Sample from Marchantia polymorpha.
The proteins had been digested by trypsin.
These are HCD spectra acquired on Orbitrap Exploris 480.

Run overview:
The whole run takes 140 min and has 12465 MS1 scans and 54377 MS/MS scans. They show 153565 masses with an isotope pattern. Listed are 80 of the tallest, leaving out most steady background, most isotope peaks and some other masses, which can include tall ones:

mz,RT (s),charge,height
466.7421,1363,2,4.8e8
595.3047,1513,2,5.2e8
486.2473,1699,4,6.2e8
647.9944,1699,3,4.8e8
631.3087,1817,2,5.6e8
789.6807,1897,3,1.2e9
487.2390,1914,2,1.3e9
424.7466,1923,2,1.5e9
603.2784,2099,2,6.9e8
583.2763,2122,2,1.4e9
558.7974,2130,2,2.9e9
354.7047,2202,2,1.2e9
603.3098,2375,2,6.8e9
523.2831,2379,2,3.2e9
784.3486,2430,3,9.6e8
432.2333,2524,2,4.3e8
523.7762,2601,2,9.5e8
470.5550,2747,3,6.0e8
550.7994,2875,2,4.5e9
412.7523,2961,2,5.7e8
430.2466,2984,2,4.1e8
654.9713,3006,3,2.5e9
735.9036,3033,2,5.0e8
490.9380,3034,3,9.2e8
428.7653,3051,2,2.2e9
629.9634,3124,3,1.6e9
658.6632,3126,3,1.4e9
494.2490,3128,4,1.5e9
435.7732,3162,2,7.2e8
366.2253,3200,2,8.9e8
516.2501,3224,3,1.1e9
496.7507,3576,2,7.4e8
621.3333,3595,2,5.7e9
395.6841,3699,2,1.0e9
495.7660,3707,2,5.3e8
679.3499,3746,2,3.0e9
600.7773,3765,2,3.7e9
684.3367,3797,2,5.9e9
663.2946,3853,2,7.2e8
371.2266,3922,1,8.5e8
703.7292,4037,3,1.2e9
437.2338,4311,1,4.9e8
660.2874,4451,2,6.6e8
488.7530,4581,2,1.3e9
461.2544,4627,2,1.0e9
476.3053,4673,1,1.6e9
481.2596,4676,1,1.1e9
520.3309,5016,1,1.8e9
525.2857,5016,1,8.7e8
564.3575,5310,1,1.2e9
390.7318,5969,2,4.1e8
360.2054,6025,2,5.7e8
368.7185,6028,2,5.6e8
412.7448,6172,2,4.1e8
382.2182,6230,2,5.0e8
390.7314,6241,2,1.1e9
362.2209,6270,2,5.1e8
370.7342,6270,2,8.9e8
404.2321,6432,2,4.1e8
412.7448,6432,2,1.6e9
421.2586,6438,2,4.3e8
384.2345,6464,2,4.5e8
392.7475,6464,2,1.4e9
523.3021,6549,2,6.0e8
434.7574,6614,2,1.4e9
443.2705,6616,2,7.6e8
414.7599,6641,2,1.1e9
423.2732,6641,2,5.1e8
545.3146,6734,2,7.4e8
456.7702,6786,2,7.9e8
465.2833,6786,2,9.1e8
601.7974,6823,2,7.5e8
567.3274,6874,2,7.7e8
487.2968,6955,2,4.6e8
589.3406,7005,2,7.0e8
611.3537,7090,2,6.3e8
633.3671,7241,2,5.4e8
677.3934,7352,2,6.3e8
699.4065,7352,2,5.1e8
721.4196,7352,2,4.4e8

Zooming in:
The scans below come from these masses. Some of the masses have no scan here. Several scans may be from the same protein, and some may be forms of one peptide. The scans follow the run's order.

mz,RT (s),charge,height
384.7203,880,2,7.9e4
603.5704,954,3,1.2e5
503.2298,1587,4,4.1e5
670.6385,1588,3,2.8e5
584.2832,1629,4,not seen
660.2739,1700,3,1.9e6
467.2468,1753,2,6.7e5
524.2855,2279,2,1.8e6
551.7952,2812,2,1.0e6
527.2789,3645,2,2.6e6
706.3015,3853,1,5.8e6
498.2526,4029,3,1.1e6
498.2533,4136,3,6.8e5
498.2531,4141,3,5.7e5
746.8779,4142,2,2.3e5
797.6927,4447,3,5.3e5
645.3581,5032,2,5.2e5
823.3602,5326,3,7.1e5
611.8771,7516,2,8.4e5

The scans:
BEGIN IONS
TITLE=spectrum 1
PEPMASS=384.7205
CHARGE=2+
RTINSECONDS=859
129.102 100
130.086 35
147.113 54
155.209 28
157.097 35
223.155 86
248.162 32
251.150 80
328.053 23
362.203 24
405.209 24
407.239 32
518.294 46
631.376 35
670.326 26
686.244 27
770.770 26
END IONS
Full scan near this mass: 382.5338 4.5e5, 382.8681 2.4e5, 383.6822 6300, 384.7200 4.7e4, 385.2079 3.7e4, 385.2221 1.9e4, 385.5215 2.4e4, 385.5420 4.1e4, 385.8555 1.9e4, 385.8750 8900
Best hit: HLGVNTK, probability 99%
Source protein: Transcription factor 25 (Mp_1g26590, A0AAF6AUK2)
Interpreted peaks: 147.113: y1, 248.162: y2, 362.203: y3, 518.294: y5, 631.376: y6, 251.150: b2, 407.239: b4, 129.102: y1-H2O, 130.086: y1-NH3, 223.155: a2, 157.097: internal GV

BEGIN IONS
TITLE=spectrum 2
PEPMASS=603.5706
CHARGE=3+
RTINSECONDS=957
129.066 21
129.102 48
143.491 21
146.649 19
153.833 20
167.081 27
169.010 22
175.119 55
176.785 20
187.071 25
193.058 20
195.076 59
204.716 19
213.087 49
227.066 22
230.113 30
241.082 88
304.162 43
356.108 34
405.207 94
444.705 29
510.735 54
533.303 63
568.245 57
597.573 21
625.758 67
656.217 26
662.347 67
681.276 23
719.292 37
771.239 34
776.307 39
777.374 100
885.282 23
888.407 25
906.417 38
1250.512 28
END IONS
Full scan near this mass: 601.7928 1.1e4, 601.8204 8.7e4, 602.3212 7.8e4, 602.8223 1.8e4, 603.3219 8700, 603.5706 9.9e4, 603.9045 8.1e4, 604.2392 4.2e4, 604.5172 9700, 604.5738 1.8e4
Best hit: QEDGEDDNEDEKTER, probability 99%
Source protein: Transcription factor 25 (Mp_1g26590, A0AAF6AUK2)
Interpreted peaks: 175.119: y1, 304.162: y2, 405.207: y3, 533.303: y4, 662.347: y5, 777.374: y6, 906.417: y7, 510.735: y8++, 568.245: y9++, 1250.512: y10, 625.758: y10++, 776.307: y13++, 888.407: y7-H2O, 444.705: y7-H2O++, 681.276: y11-H2O++, 241.082: b2-NH3, 356.108: b3-NH3, 656.217: b6-H2O, 771.239: b7-H2O, 885.282: b8-H2O, 230.113: a2, 597.573: precursor-H2O+++, 187.071: internal GE

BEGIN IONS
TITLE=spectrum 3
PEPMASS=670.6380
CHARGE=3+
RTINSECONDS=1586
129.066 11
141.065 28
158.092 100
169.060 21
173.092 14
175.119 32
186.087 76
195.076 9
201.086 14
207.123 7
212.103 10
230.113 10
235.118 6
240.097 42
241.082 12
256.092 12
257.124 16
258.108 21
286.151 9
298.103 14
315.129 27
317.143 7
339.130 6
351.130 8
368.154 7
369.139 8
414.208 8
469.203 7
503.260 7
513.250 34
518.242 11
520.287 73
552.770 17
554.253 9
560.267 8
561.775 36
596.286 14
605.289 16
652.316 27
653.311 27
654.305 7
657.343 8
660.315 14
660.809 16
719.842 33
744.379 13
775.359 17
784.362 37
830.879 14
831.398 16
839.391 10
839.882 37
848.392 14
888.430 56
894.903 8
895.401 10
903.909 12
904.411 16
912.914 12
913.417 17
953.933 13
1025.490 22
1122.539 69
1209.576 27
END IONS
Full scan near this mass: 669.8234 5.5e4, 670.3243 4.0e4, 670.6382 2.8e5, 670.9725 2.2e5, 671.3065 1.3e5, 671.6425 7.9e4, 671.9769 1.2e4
Best hit: NAEQETQSPHGSSHPFTR, probability 99%
Source protein: Spirrig (A0A1L7B5G3)
Interpreted peaks: 175.119: y1, 520.287: y4, 657.343: y5, 744.379: y6, 888.430: y8, 1025.490: y9, 513.250: y9++, 1122.539: y10, 561.775: y10++, 1209.576: y11, 605.289: y11++, 719.842: y13++, 784.362: y14++, 848.392: y15++, 912.914: y16++, 186.087: b2, 315.129: b3, 503.260: y4-NH3, 552.770: y10-H2O++, 596.286: y11-H2O++, 660.315: y12-H2O++, 660.809: y12-NH3++, 775.359: y14-H2O++, 839.391: y15-H2O++, 839.882: y15-NH3++, 903.909: y16-H2O++, 904.411: y16-NH3++, 169.060: b2-NH3, 298.103: b3-NH3, 158.092: a2, 173.092: internal AE-CO, 201.086: internal AE, 207.123: internal PH-CO, 212.103: internal TQ-H2O, 230.113: internal TQ, 235.118: internal PH, 240.097: internal EQ-H2O, 258.108: internal EQ, 317.143: internal TQS, 913.417: y16++ iso1

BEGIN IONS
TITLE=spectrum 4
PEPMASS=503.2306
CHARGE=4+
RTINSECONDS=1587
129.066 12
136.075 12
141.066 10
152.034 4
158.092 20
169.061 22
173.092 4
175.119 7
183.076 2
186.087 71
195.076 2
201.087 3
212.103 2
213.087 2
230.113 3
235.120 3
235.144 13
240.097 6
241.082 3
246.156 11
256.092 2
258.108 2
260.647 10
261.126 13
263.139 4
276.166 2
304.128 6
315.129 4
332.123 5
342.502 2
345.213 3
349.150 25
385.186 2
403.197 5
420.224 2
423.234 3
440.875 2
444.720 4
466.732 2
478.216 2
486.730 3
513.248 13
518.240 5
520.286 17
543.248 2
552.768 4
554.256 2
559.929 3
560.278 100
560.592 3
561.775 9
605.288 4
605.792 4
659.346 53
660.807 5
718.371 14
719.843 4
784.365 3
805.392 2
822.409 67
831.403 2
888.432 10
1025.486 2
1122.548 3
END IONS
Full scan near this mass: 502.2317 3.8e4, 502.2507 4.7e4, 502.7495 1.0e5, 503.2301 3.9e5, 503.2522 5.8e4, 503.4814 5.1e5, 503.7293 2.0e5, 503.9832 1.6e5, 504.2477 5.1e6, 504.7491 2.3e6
The same neutral mass as scan 3, in a different charge state and at about the same time. The peaks in common include scan 3's y8, y9, y9++, y10, y10++, y11++, y13++ and y14++.
Best hit: NAEQETQSPHGSSHPFTR, probability 99%
Source protein: Spirrig (A0A1L7B5G3)
Interpreted peaks: 175.119: y1, 276.166: y2, 423.234: y3, 520.286: y4, 260.647: y4++, 831.403: y7, 888.432: y8, 444.720: y8++, 1025.486: y9, 513.248: y9++, 342.502: y9+++, 1122.548: y10, 561.775: y10++, 605.288: y11++, 719.843: y13++, 784.365: y14++, 186.087: b2, 315.129: b3, 552.768: y10-H2O++, 660.807: y12-NH3++, 169.061: b2-NH3, 158.092: a2, 605.792: y11++ iso1

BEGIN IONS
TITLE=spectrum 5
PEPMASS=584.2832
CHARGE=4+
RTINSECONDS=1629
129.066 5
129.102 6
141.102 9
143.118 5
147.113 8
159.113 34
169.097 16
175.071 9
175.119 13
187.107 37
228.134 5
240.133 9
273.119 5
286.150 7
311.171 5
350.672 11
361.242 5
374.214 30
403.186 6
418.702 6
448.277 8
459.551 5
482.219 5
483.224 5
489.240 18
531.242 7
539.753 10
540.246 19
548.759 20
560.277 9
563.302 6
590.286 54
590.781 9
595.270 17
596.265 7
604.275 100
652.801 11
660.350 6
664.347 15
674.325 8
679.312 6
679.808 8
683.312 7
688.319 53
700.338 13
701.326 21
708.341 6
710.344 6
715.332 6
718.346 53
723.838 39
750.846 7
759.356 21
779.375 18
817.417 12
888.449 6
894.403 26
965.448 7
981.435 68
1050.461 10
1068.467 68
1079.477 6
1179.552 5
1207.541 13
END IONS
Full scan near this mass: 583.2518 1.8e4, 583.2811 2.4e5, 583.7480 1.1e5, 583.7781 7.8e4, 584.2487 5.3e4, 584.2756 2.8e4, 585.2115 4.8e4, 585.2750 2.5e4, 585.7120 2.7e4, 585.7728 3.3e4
Best hit: ETRPSHQENQPAAAVQTDAQR, probability 99%
Source protein: Nuclear pore complex protein NUP1 (Mp_3g05990, A0AAF6AXW0)
Interpreted peaks: 175.119: y1, 374.214: y3, 489.240: y4, 590.286: y5, 718.346: y6, 817.417: y7, 888.449: y8, 708.341: b6, 418.702: b7++, 965.448: b8, 483.224: b8++, 1079.477: b9, 540.246: b9++, 1207.541: b10, 604.275: b10++, 403.186: b10+++, 652.801: b11++, 688.319: b12++, 723.838: b13++, 759.356: b14++, 700.338: y6-H2O, 701.326: y6-NH3, 350.672: y6-H2O++, 531.242: b9-H2O++, 595.270: b10-H2O++, 679.312: b12-H2O++, 679.808: b12-NH3++, 750.846: b14-NH3++, 1179.552: a10, 141.102: internal PA-CO, 169.097: internal PA, 228.134: internal VQ, 240.133: internal PAA, 311.171: internal PAAA

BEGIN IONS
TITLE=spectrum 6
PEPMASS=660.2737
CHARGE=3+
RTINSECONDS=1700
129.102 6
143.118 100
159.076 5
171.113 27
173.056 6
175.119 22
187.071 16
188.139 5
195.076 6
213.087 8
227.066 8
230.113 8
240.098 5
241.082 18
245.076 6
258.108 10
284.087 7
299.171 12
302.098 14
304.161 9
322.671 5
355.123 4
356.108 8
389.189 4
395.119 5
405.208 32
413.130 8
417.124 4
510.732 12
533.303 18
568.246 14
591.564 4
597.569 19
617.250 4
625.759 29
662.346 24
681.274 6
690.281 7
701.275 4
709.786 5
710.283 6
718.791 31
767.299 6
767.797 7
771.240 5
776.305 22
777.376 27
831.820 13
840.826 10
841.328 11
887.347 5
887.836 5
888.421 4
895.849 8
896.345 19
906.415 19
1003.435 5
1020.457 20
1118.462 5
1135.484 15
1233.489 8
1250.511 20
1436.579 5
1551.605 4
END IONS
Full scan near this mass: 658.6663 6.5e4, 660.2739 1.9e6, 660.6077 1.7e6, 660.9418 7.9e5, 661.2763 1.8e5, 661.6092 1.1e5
Compared with scan 2, the neutral mass is about 170.11 Da heavier. The peaks in common include that scan's y5, y6, y7, y8++, y9++, y10, y10++ and y13++.
Best hit: GLQEDGEDDNEDEKTER, probability 99%
Source protein: Transcription factor 25 (Mp_1g26590, A0AAF6AUK2)
Interpreted peaks: 175.119: y1, 304.161: y2, 405.208: y3, 533.303: y4, 662.346: y5, 777.376: y6, 389.189: y6++, 906.415: y7, 1020.457: y8, 510.732: y8++, 1135.484: y9, 568.246: y9++, 1250.511: y10, 625.759: y10++, 690.281: y11++, 1436.579: y12, 718.791: y12++, 1551.605: y13, 776.305: y13++, 840.826: y14++, 171.113: b2, 299.171: b3, 322.671: y5-H2O++, 1003.435: y8-NH3, 1118.462: y9-NH3, 1233.489: y10-NH3, 617.250: y10-NH3++, 681.274: y11-H2O++, 709.786: y12-H2O++, 710.283: y12-NH3++, 767.299: y13-H2O++, 767.797: y13-NH3++, 831.820: y14-H2O++, 895.849: y15-H2O++, 896.345: y15-NH3++, 143.118: a2, 159.076: internal GE-CO, 173.056: internal DG, 187.071: internal GE, 227.066: internal ED-H2O, 230.113: internal QE-CO, 240.098: internal QE-H2O, 245.076: internal ED, 258.108: internal QE, 284.087: internal EDG-H2O, 302.098: internal EDG, 417.124: internal DGED, 841.328: y14++ iso1

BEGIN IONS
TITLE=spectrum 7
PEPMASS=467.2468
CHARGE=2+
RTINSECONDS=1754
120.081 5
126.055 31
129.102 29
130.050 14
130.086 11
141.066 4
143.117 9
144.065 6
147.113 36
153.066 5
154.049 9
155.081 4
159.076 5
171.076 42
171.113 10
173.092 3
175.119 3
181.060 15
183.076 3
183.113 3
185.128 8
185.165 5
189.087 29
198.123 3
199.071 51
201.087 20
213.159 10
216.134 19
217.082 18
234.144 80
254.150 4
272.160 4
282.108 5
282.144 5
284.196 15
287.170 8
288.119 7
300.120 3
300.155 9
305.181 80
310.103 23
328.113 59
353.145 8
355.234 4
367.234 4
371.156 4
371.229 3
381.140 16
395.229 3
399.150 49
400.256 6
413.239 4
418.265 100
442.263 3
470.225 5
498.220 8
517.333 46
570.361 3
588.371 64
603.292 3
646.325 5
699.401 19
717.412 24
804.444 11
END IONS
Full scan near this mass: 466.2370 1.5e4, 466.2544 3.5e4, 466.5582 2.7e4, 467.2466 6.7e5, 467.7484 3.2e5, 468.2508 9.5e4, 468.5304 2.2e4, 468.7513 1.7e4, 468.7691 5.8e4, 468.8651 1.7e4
Best hit: ESEAVLASK, probability 99%
Source protein: Nuclear pore complex protein NUP1 (Mp_3g05990, A0AAF6AXW0)
Interpreted peaks: 147.113: y1, 234.144: y2, 305.181: y3, 418.265: y4, 517.333: y5, 588.371: y6, 717.412: y7, 804.444: y8, 217.082: b2, 129.102: y1-H2O, 130.086: y1-NH3, 216.134: y2-H2O, 287.170: y3-H2O, 400.256: y4-H2O, 570.361: y6-H2O, 699.401: y7-H2O, 199.071: b2-H2O, 328.113: b3-H2O, 399.150: b4-H2O, 498.220: b5-H2O, 189.087: a2, 141.066: internal AS-H2O, 143.117: internal AV-CO, 159.076: internal AS, 171.113: internal AV, 173.092: internal EA-CO, 183.076: internal EA-H2O, 185.128: internal LA, 185.165: internal VL-CO, 201.087: internal EA, 213.159: internal VL, 254.150: internal LAS-H2O, 272.160: internal LAS, 282.144: internal EAV-H2O, 284.196: internal AVL, 288.119: internal SEA, 300.155: internal EAV, 355.234: internal AVLA, 371.229: internal VLAS, 413.239: internal EAVL

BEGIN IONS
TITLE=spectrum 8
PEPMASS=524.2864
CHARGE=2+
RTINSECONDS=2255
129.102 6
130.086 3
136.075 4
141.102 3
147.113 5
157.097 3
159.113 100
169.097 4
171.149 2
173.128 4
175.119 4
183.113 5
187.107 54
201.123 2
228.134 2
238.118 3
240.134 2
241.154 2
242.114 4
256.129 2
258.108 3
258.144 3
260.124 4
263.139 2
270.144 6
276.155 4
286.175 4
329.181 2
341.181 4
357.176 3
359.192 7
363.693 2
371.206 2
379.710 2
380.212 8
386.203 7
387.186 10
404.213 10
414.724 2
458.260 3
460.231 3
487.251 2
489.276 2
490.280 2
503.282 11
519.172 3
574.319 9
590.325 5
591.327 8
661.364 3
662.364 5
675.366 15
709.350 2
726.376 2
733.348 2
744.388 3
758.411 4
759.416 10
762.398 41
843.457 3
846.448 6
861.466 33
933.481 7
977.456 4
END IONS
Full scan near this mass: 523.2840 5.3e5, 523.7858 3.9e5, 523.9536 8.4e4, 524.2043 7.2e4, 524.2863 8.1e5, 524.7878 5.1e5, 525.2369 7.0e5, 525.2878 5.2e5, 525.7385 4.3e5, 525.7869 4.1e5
Best hit: SVVSTAVQEK, probability 99%
Source protein: Nuclear pore complex protein NUP1 (Mp_3g05990, A0AAF6AXW0)
Interpreted peaks: 147.113: y1, 276.155: y2, 404.213: y3, 503.282: y4, 574.319: y5, 675.366: y6, 762.398: y7, 861.466: y8, 187.107: b2, 286.175: b3, 129.102: y1-H2O, 130.086: y1-NH3, 258.144: y2-H2O, 386.203: y3-H2O, 387.186: y3-NH3, 329.181: y6-H2O++, 744.388: y7-H2O, 843.457: y8-H2O, 169.097: b2-H2O, 159.113: a2, 228.134: internal VQ, 242.114: internal STA-H2O, 258.108: internal QE, 260.124: internal STA, 357.176: internal VQE, 359.192: internal VSTA
Likely interfering peptide: LSSPATLNSR, 2+, precursor 523.28. Ions: 175.119: y1, 201.123: b2, 489.276: y4, 590.325: y5, 661.364: y6, 758.411: y7

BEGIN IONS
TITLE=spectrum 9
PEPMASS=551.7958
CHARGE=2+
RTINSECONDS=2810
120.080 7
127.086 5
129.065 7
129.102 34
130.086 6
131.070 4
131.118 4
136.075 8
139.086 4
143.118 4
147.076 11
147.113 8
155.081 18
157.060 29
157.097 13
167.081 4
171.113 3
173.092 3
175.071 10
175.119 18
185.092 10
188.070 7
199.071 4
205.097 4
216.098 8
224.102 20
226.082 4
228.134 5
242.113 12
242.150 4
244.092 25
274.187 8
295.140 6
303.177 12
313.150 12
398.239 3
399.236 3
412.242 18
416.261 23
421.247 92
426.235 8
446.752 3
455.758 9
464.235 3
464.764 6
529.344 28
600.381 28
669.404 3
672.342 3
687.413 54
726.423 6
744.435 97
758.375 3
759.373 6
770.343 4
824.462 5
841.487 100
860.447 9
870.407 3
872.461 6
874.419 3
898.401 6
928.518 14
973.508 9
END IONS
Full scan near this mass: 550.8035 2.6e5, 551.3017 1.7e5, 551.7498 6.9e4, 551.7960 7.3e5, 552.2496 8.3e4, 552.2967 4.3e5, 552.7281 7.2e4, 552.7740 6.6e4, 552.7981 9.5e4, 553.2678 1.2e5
Best hit: SSSPGSAILQR, probability 99%
Source protein: Spirrig (A0A1L7B5G3)
Interpreted peaks: 175.119: y1, 303.177: y2, 416.261: y3, 529.344: y4, 600.381: y5, 687.413: y6, 744.435: y7, 841.487: y8, 421.247: y8++, 928.518: y9, 464.764: y9++, 175.071: b2, 399.236: y3-NH3, 669.404: y6-H2O, 726.423: y7-H2O, 824.462: y8-NH3, 412.242: y8-H2O++, 455.758: y9-H2O++, 157.060: b2-H2O, 244.092: b3-H2O, 147.076: a2, 127.086: internal PG-CO, 155.081: internal PG, 157.097: internal SP-CO, 167.081: internal SP-H2O, 185.092: internal SP, 216.098: internal GSA, 224.102: internal SPG-H2O, 242.113: internal SPG, 242.150: internal LQ, 313.150: internal PGSA, 426.235: internal PGSAI

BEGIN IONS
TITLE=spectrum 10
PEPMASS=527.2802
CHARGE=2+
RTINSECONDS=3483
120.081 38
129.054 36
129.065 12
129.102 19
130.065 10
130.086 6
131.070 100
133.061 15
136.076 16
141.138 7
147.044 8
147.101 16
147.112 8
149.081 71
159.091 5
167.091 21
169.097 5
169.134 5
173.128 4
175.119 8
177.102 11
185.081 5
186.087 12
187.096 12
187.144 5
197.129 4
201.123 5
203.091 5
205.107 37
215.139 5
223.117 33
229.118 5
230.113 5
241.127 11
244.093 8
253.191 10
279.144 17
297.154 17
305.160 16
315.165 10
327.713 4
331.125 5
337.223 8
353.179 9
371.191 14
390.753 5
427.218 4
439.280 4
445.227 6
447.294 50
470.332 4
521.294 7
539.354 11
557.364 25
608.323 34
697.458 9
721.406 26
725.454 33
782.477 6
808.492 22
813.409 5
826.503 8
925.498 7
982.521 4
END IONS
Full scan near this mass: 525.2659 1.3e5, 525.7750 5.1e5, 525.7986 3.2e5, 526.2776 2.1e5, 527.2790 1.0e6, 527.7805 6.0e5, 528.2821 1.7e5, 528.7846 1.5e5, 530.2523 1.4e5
Best hit: AGGFLSSSSIK, probability 99%
Source protein: Rho-GAP domain-containing protein (Mp_4g20730, A0AAF6BC30)
Interpreted peaks: 147.112: y1, 521.294: y5, 608.323: y6, 721.406: y7, 925.498: y9, 982.521: y10, 129.065: b2, 186.087: b3, 129.102: y1-H2O, 130.086: y1-NH3, 120.081: Imm-F

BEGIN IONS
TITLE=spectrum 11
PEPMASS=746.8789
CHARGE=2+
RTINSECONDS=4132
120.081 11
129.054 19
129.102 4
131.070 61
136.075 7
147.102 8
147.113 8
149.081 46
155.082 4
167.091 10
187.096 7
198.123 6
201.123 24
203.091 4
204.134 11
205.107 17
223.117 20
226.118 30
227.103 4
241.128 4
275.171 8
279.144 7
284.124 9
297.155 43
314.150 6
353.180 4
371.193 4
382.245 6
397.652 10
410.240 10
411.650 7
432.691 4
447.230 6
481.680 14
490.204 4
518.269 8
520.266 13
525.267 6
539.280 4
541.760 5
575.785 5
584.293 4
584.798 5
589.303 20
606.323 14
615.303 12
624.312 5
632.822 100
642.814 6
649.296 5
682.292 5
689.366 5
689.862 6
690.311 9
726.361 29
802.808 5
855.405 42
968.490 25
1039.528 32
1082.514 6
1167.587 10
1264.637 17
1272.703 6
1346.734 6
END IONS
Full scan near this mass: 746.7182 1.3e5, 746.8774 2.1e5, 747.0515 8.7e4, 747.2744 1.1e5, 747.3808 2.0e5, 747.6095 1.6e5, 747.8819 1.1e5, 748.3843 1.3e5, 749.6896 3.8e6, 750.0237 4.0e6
Best hit: DIPQAIEHAASQGR, probability 99%
Source protein: Transcription factor 25 (Mp_1g26590, A0AAF6AUK2)
Interpreted peaks: 447.230: y4, 518.269: y5, 589.303: y6, 726.361: y7, 855.405: y8, 968.490: y9, 1039.528: y10, 520.266: y10++, 1167.587: y11, 584.293: y11++, 1264.637: y12, 632.822: y12++, 689.366: y13++, 525.267: b5, 575.785: y11-NH3++, 624.312: y12-NH3++, 201.123: a2, 198.123: internal PQ-CO, 226.118: internal PQ, 297.155: internal PQA, 410.240: internal IPQA, 539.280: internal PQAIE, 584.798: y11++ iso1, 689.862: y13++ iso1

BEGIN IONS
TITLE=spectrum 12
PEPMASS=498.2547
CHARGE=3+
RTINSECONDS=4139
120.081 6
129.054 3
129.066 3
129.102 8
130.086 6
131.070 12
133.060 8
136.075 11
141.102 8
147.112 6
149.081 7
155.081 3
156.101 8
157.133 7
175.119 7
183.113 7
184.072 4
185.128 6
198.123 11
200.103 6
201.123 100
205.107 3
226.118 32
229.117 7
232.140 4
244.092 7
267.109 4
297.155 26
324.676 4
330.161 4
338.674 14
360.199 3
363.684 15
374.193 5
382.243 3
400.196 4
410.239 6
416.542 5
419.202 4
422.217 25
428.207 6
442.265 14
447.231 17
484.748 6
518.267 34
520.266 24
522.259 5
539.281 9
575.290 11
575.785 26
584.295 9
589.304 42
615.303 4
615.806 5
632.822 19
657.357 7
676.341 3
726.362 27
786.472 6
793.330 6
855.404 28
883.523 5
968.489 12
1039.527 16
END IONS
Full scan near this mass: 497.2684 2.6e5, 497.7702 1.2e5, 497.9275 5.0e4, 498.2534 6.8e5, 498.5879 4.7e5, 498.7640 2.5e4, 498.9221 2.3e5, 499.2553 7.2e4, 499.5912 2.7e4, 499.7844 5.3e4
Same neutral mass as scan 11, in a different charge state and at about the same time. Recurring here: that scan's y6, y7, y8, y9, y10, y10++, y11++ and y12++.
Best hit: DIPQAIEHAASQGR, probability 99%
Source protein: Transcription factor 25 (Mp_1g26590, A0AAF6AUK2)
Interpreted peaks: 175.119: y1, 232.140: y2, 360.199: y3, 447.231: y4, 518.267: y5, 589.304: y6, 726.362: y7, 363.684: y7++, 855.404: y8, 428.207: y8++, 968.489: y9, 484.748: y9++, 1039.527: y10, 520.266: y10++, 584.295: y11++, 632.822: y12++, 422.217: y12+++, 229.117: b2, 419.202: y8-H2O++, 575.290: y11-H2O++, 575.785: y11-NH3++, 201.123: a2, 157.133: internal AI-CO, 185.128: internal AI, 198.123: internal PQ-CO, 200.103: internal QA, 226.118: internal PQ, 267.109: internal EH, 297.155: internal PQA, 410.239: internal IPQA, 539.281: internal PQAIE, 676.341: internal PQAIEH

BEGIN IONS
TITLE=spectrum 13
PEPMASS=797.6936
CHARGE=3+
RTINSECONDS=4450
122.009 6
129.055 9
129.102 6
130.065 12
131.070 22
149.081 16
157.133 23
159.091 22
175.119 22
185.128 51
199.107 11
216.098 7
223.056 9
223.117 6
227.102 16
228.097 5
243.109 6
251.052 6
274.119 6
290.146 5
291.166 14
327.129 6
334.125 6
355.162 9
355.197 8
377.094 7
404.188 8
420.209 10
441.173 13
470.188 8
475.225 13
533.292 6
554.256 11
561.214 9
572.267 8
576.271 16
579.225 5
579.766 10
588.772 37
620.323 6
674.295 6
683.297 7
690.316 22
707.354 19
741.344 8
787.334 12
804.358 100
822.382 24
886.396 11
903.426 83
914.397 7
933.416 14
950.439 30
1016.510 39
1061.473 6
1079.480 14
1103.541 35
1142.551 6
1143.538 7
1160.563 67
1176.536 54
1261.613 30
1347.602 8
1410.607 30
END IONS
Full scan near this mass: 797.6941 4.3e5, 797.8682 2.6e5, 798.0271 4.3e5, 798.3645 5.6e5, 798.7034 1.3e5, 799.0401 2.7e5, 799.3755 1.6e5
Best hit: ESQNLQSWAGNPEQDSSLEGSK, probability 99%
Source protein: Spirrig (A0A1L7B5G3)
Interpreted peaks: 291.166: y3, 420.209: y4, 533.292: y5, 620.323: y6, 707.354: y7, 822.382: y8, 950.439: y9, 1079.480: y10, 1176.536: y11, 588.772: y11++, 1347.602: y13, 572.267: b5, 129.102: y1-H2O, 933.416: y9-NH3, 1061.473: y10-H2O, 579.766: y11-H2O++, 327.129: b3-H2O, 441.173: b4-H2O, 554.256: b5-H2O, 683.297: b6-NH3, 243.109: internal AGN, 355.162: internal PEQ, 470.188: internal PEQD, 159.091: Imm-W

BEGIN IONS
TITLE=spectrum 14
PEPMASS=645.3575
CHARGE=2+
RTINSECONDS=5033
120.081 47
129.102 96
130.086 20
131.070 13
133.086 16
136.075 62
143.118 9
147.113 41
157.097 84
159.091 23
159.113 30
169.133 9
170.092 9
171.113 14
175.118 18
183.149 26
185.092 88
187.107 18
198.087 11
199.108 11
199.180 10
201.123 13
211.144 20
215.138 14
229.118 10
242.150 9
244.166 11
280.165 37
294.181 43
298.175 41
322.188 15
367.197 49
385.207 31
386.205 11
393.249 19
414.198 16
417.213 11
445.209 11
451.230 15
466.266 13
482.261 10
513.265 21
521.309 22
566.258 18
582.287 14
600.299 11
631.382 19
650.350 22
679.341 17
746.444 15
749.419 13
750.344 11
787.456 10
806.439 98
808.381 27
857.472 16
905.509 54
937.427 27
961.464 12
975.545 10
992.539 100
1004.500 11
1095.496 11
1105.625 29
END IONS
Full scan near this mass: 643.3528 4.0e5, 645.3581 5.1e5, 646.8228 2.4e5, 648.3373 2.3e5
Best hit: SPLSVGVEGAVFK, probability 99%
Source protein: Spirrig (A0A1L7B5G3)
Interpreted peaks: 147.113: y1, 294.181: y2, 393.249: y3, 521.309: y5, 650.350: y6, 749.419: y7, 806.439: y8, 905.509: y9, 992.539: y10, 1105.625: y11, 185.092: b2, 298.175: b3, 385.207: b4, 129.102: y1-H2O, 130.086: y1-NH3, 280.165: b3-H2O, 367.197: b4-H2O, 466.266: b5-H2O, 157.097: a2, 143.118: internal AV-CO, 159.113: internal SV-CO, 171.113: internal AV, 183.149: internal PL-CO, 187.107: internal SV, 201.123: internal LS, 211.144: internal PL, 229.118: internal VE, 120.081: Imm-F

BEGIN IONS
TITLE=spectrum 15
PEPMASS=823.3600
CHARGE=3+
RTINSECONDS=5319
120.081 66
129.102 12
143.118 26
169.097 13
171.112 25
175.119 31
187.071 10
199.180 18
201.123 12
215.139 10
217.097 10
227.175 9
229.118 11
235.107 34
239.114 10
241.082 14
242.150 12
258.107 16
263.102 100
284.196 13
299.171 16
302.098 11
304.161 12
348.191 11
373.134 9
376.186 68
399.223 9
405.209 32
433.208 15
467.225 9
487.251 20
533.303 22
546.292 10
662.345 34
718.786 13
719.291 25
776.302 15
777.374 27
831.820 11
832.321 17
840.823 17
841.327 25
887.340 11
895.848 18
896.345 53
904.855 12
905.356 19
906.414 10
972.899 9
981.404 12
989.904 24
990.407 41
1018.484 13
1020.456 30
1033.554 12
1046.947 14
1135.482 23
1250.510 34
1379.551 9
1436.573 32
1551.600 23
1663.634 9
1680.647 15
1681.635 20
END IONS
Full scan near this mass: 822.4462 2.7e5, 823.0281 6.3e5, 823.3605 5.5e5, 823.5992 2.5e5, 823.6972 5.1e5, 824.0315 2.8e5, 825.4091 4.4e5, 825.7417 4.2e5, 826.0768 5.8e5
Best hit: FDLLGLQEDGEDDNEDEKTER via the M+1 peak, probability 95%
Source protein: Transcription factor 25 (Mp_1g26590, A0AAF6AUK2)
Interpreted peaks: 175.119: y1, 304.161: y2, 405.209: y3, 533.303: y4, 662.345: y5, 777.374: y6, 906.414: y7, 1020.456: y8, 1135.482: y9, 1250.510: y10, 1379.551: y11, 1436.573: y12, 718.786: y12++, 1551.600: y13, 776.302: y13++, 1680.647: y14, 840.823: y14++, 904.855: y15++, 989.904: y17++, 263.102: b2, 376.186: b3, 546.292: b5, 831.820: y14-H2O++, 895.848: y15-H2O++, 896.345: y15-NH3++, 235.107: a2, 348.191: a3, 143.118: internal LG-CO, 171.112: internal LG, 187.071: internal GE, 199.180: internal LL-CO, 201.123: internal DL-CO, 227.175: internal LL, 229.118: internal DL, 242.150: internal LQ, 258.107: internal QE, 284.196: internal LLG, 299.171: internal GLQ, 302.098: internal EDG, 373.134: internal QED, 399.223: internal DLLG, 120.081: Imm-F, 719.291: y12++ iso1, 832.321: y14-H2O++ iso1, 841.327: y14++ iso1, 905.356: y15++ iso1, 990.407: y17++ iso1

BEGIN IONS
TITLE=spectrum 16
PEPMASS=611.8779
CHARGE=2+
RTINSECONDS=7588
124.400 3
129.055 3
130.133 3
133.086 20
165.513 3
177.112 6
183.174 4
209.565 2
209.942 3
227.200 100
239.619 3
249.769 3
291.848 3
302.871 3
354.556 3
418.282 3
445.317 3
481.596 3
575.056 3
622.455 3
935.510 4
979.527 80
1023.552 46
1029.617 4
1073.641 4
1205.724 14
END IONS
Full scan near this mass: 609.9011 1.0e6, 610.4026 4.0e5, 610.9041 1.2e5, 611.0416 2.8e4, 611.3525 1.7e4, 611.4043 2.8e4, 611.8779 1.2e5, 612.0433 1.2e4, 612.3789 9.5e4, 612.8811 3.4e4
Best hit: unknown

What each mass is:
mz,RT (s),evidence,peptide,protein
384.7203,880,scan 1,HLGVNTK,Transcription factor 25 (A0AAF6AUK2)
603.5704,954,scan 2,QEDGEDDNEDEKTER,Transcription factor 25 (A0AAF6AUK2)
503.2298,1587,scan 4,NAEQETQSPHGSSHPFTR,Spirrig (A0A1L7B5G3)
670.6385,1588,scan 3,NAEQETQSPHGSSHPFTR,Spirrig (A0A1L7B5G3)
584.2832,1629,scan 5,ETRPSHQENQPAAAVQTDAQR,Nuclear pore complex protein NUP1 (A0AAF6AXW0)
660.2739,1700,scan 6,GLQEDGEDDNEDEKTER,Transcription factor 25 (A0AAF6AUK2)
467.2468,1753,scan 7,ESEAVLASK,Nuclear pore complex protein NUP1 (A0AAF6AXW0)
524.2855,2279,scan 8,SVVSTAVQEK,Nuclear pore complex protein NUP1 (A0AAF6AXW0)
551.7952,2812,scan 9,SSSPGSAILQR,Spirrig (A0A1L7B5G3)
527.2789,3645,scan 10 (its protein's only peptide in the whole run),AGGFLSSSSIK,Rho-GAP domain-containing protein (A0AAF6BC30) (rests on one peptide)
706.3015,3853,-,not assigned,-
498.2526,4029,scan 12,DIPQAIEHAASQGR,Transcription factor 25 (A0AAF6AUK2)
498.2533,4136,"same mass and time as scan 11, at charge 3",DIPQAIEHAASQGR,Transcription factor 25 (A0AAF6AUK2)
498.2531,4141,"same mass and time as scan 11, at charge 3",DIPQAIEHAASQGR,Transcription factor 25 (A0AAF6AUK2)
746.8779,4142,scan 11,DIPQAIEHAASQGR,Transcription factor 25 (A0AAF6AUK2)
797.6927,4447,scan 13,ESQNLQSWAGNPEQDSSLEGSK,Spirrig (A0A1L7B5G3)
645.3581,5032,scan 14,SPLSVGVEGAVFK,Spirrig (A0A1L7B5G3)
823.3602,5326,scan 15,FDLLGLQEDGEDDNEDEKTER via the M+1 peak,Transcription factor 25 (A0AAF6AUK2)
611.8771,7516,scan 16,not assigned,-

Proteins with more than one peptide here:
- Scans 1, 2, 6, 11, 12 and 15: 5 peptides of Transcription factor 25 (Mp_1g26590, A0AAF6AUK2). These scans cover residues 42-62, 155-161 and 604-617 of its 666 residues.
- Scans 3, 4, 9, 13 and 14: 4 peptides of Spirrig (A0A1L7B5G3). These scans cover residues 196-206, 2006-2027, 2089-2101 and 3740-3757 of its 3765 residues.
- Scans 5, 7 and 8: 3 peptides of Nuclear pore complex protein NUP1 (Mp_3g05990, A0AAF6AXW0). These scans cover residues 235-255, 492-501 and 653-661 of its 1419 residues.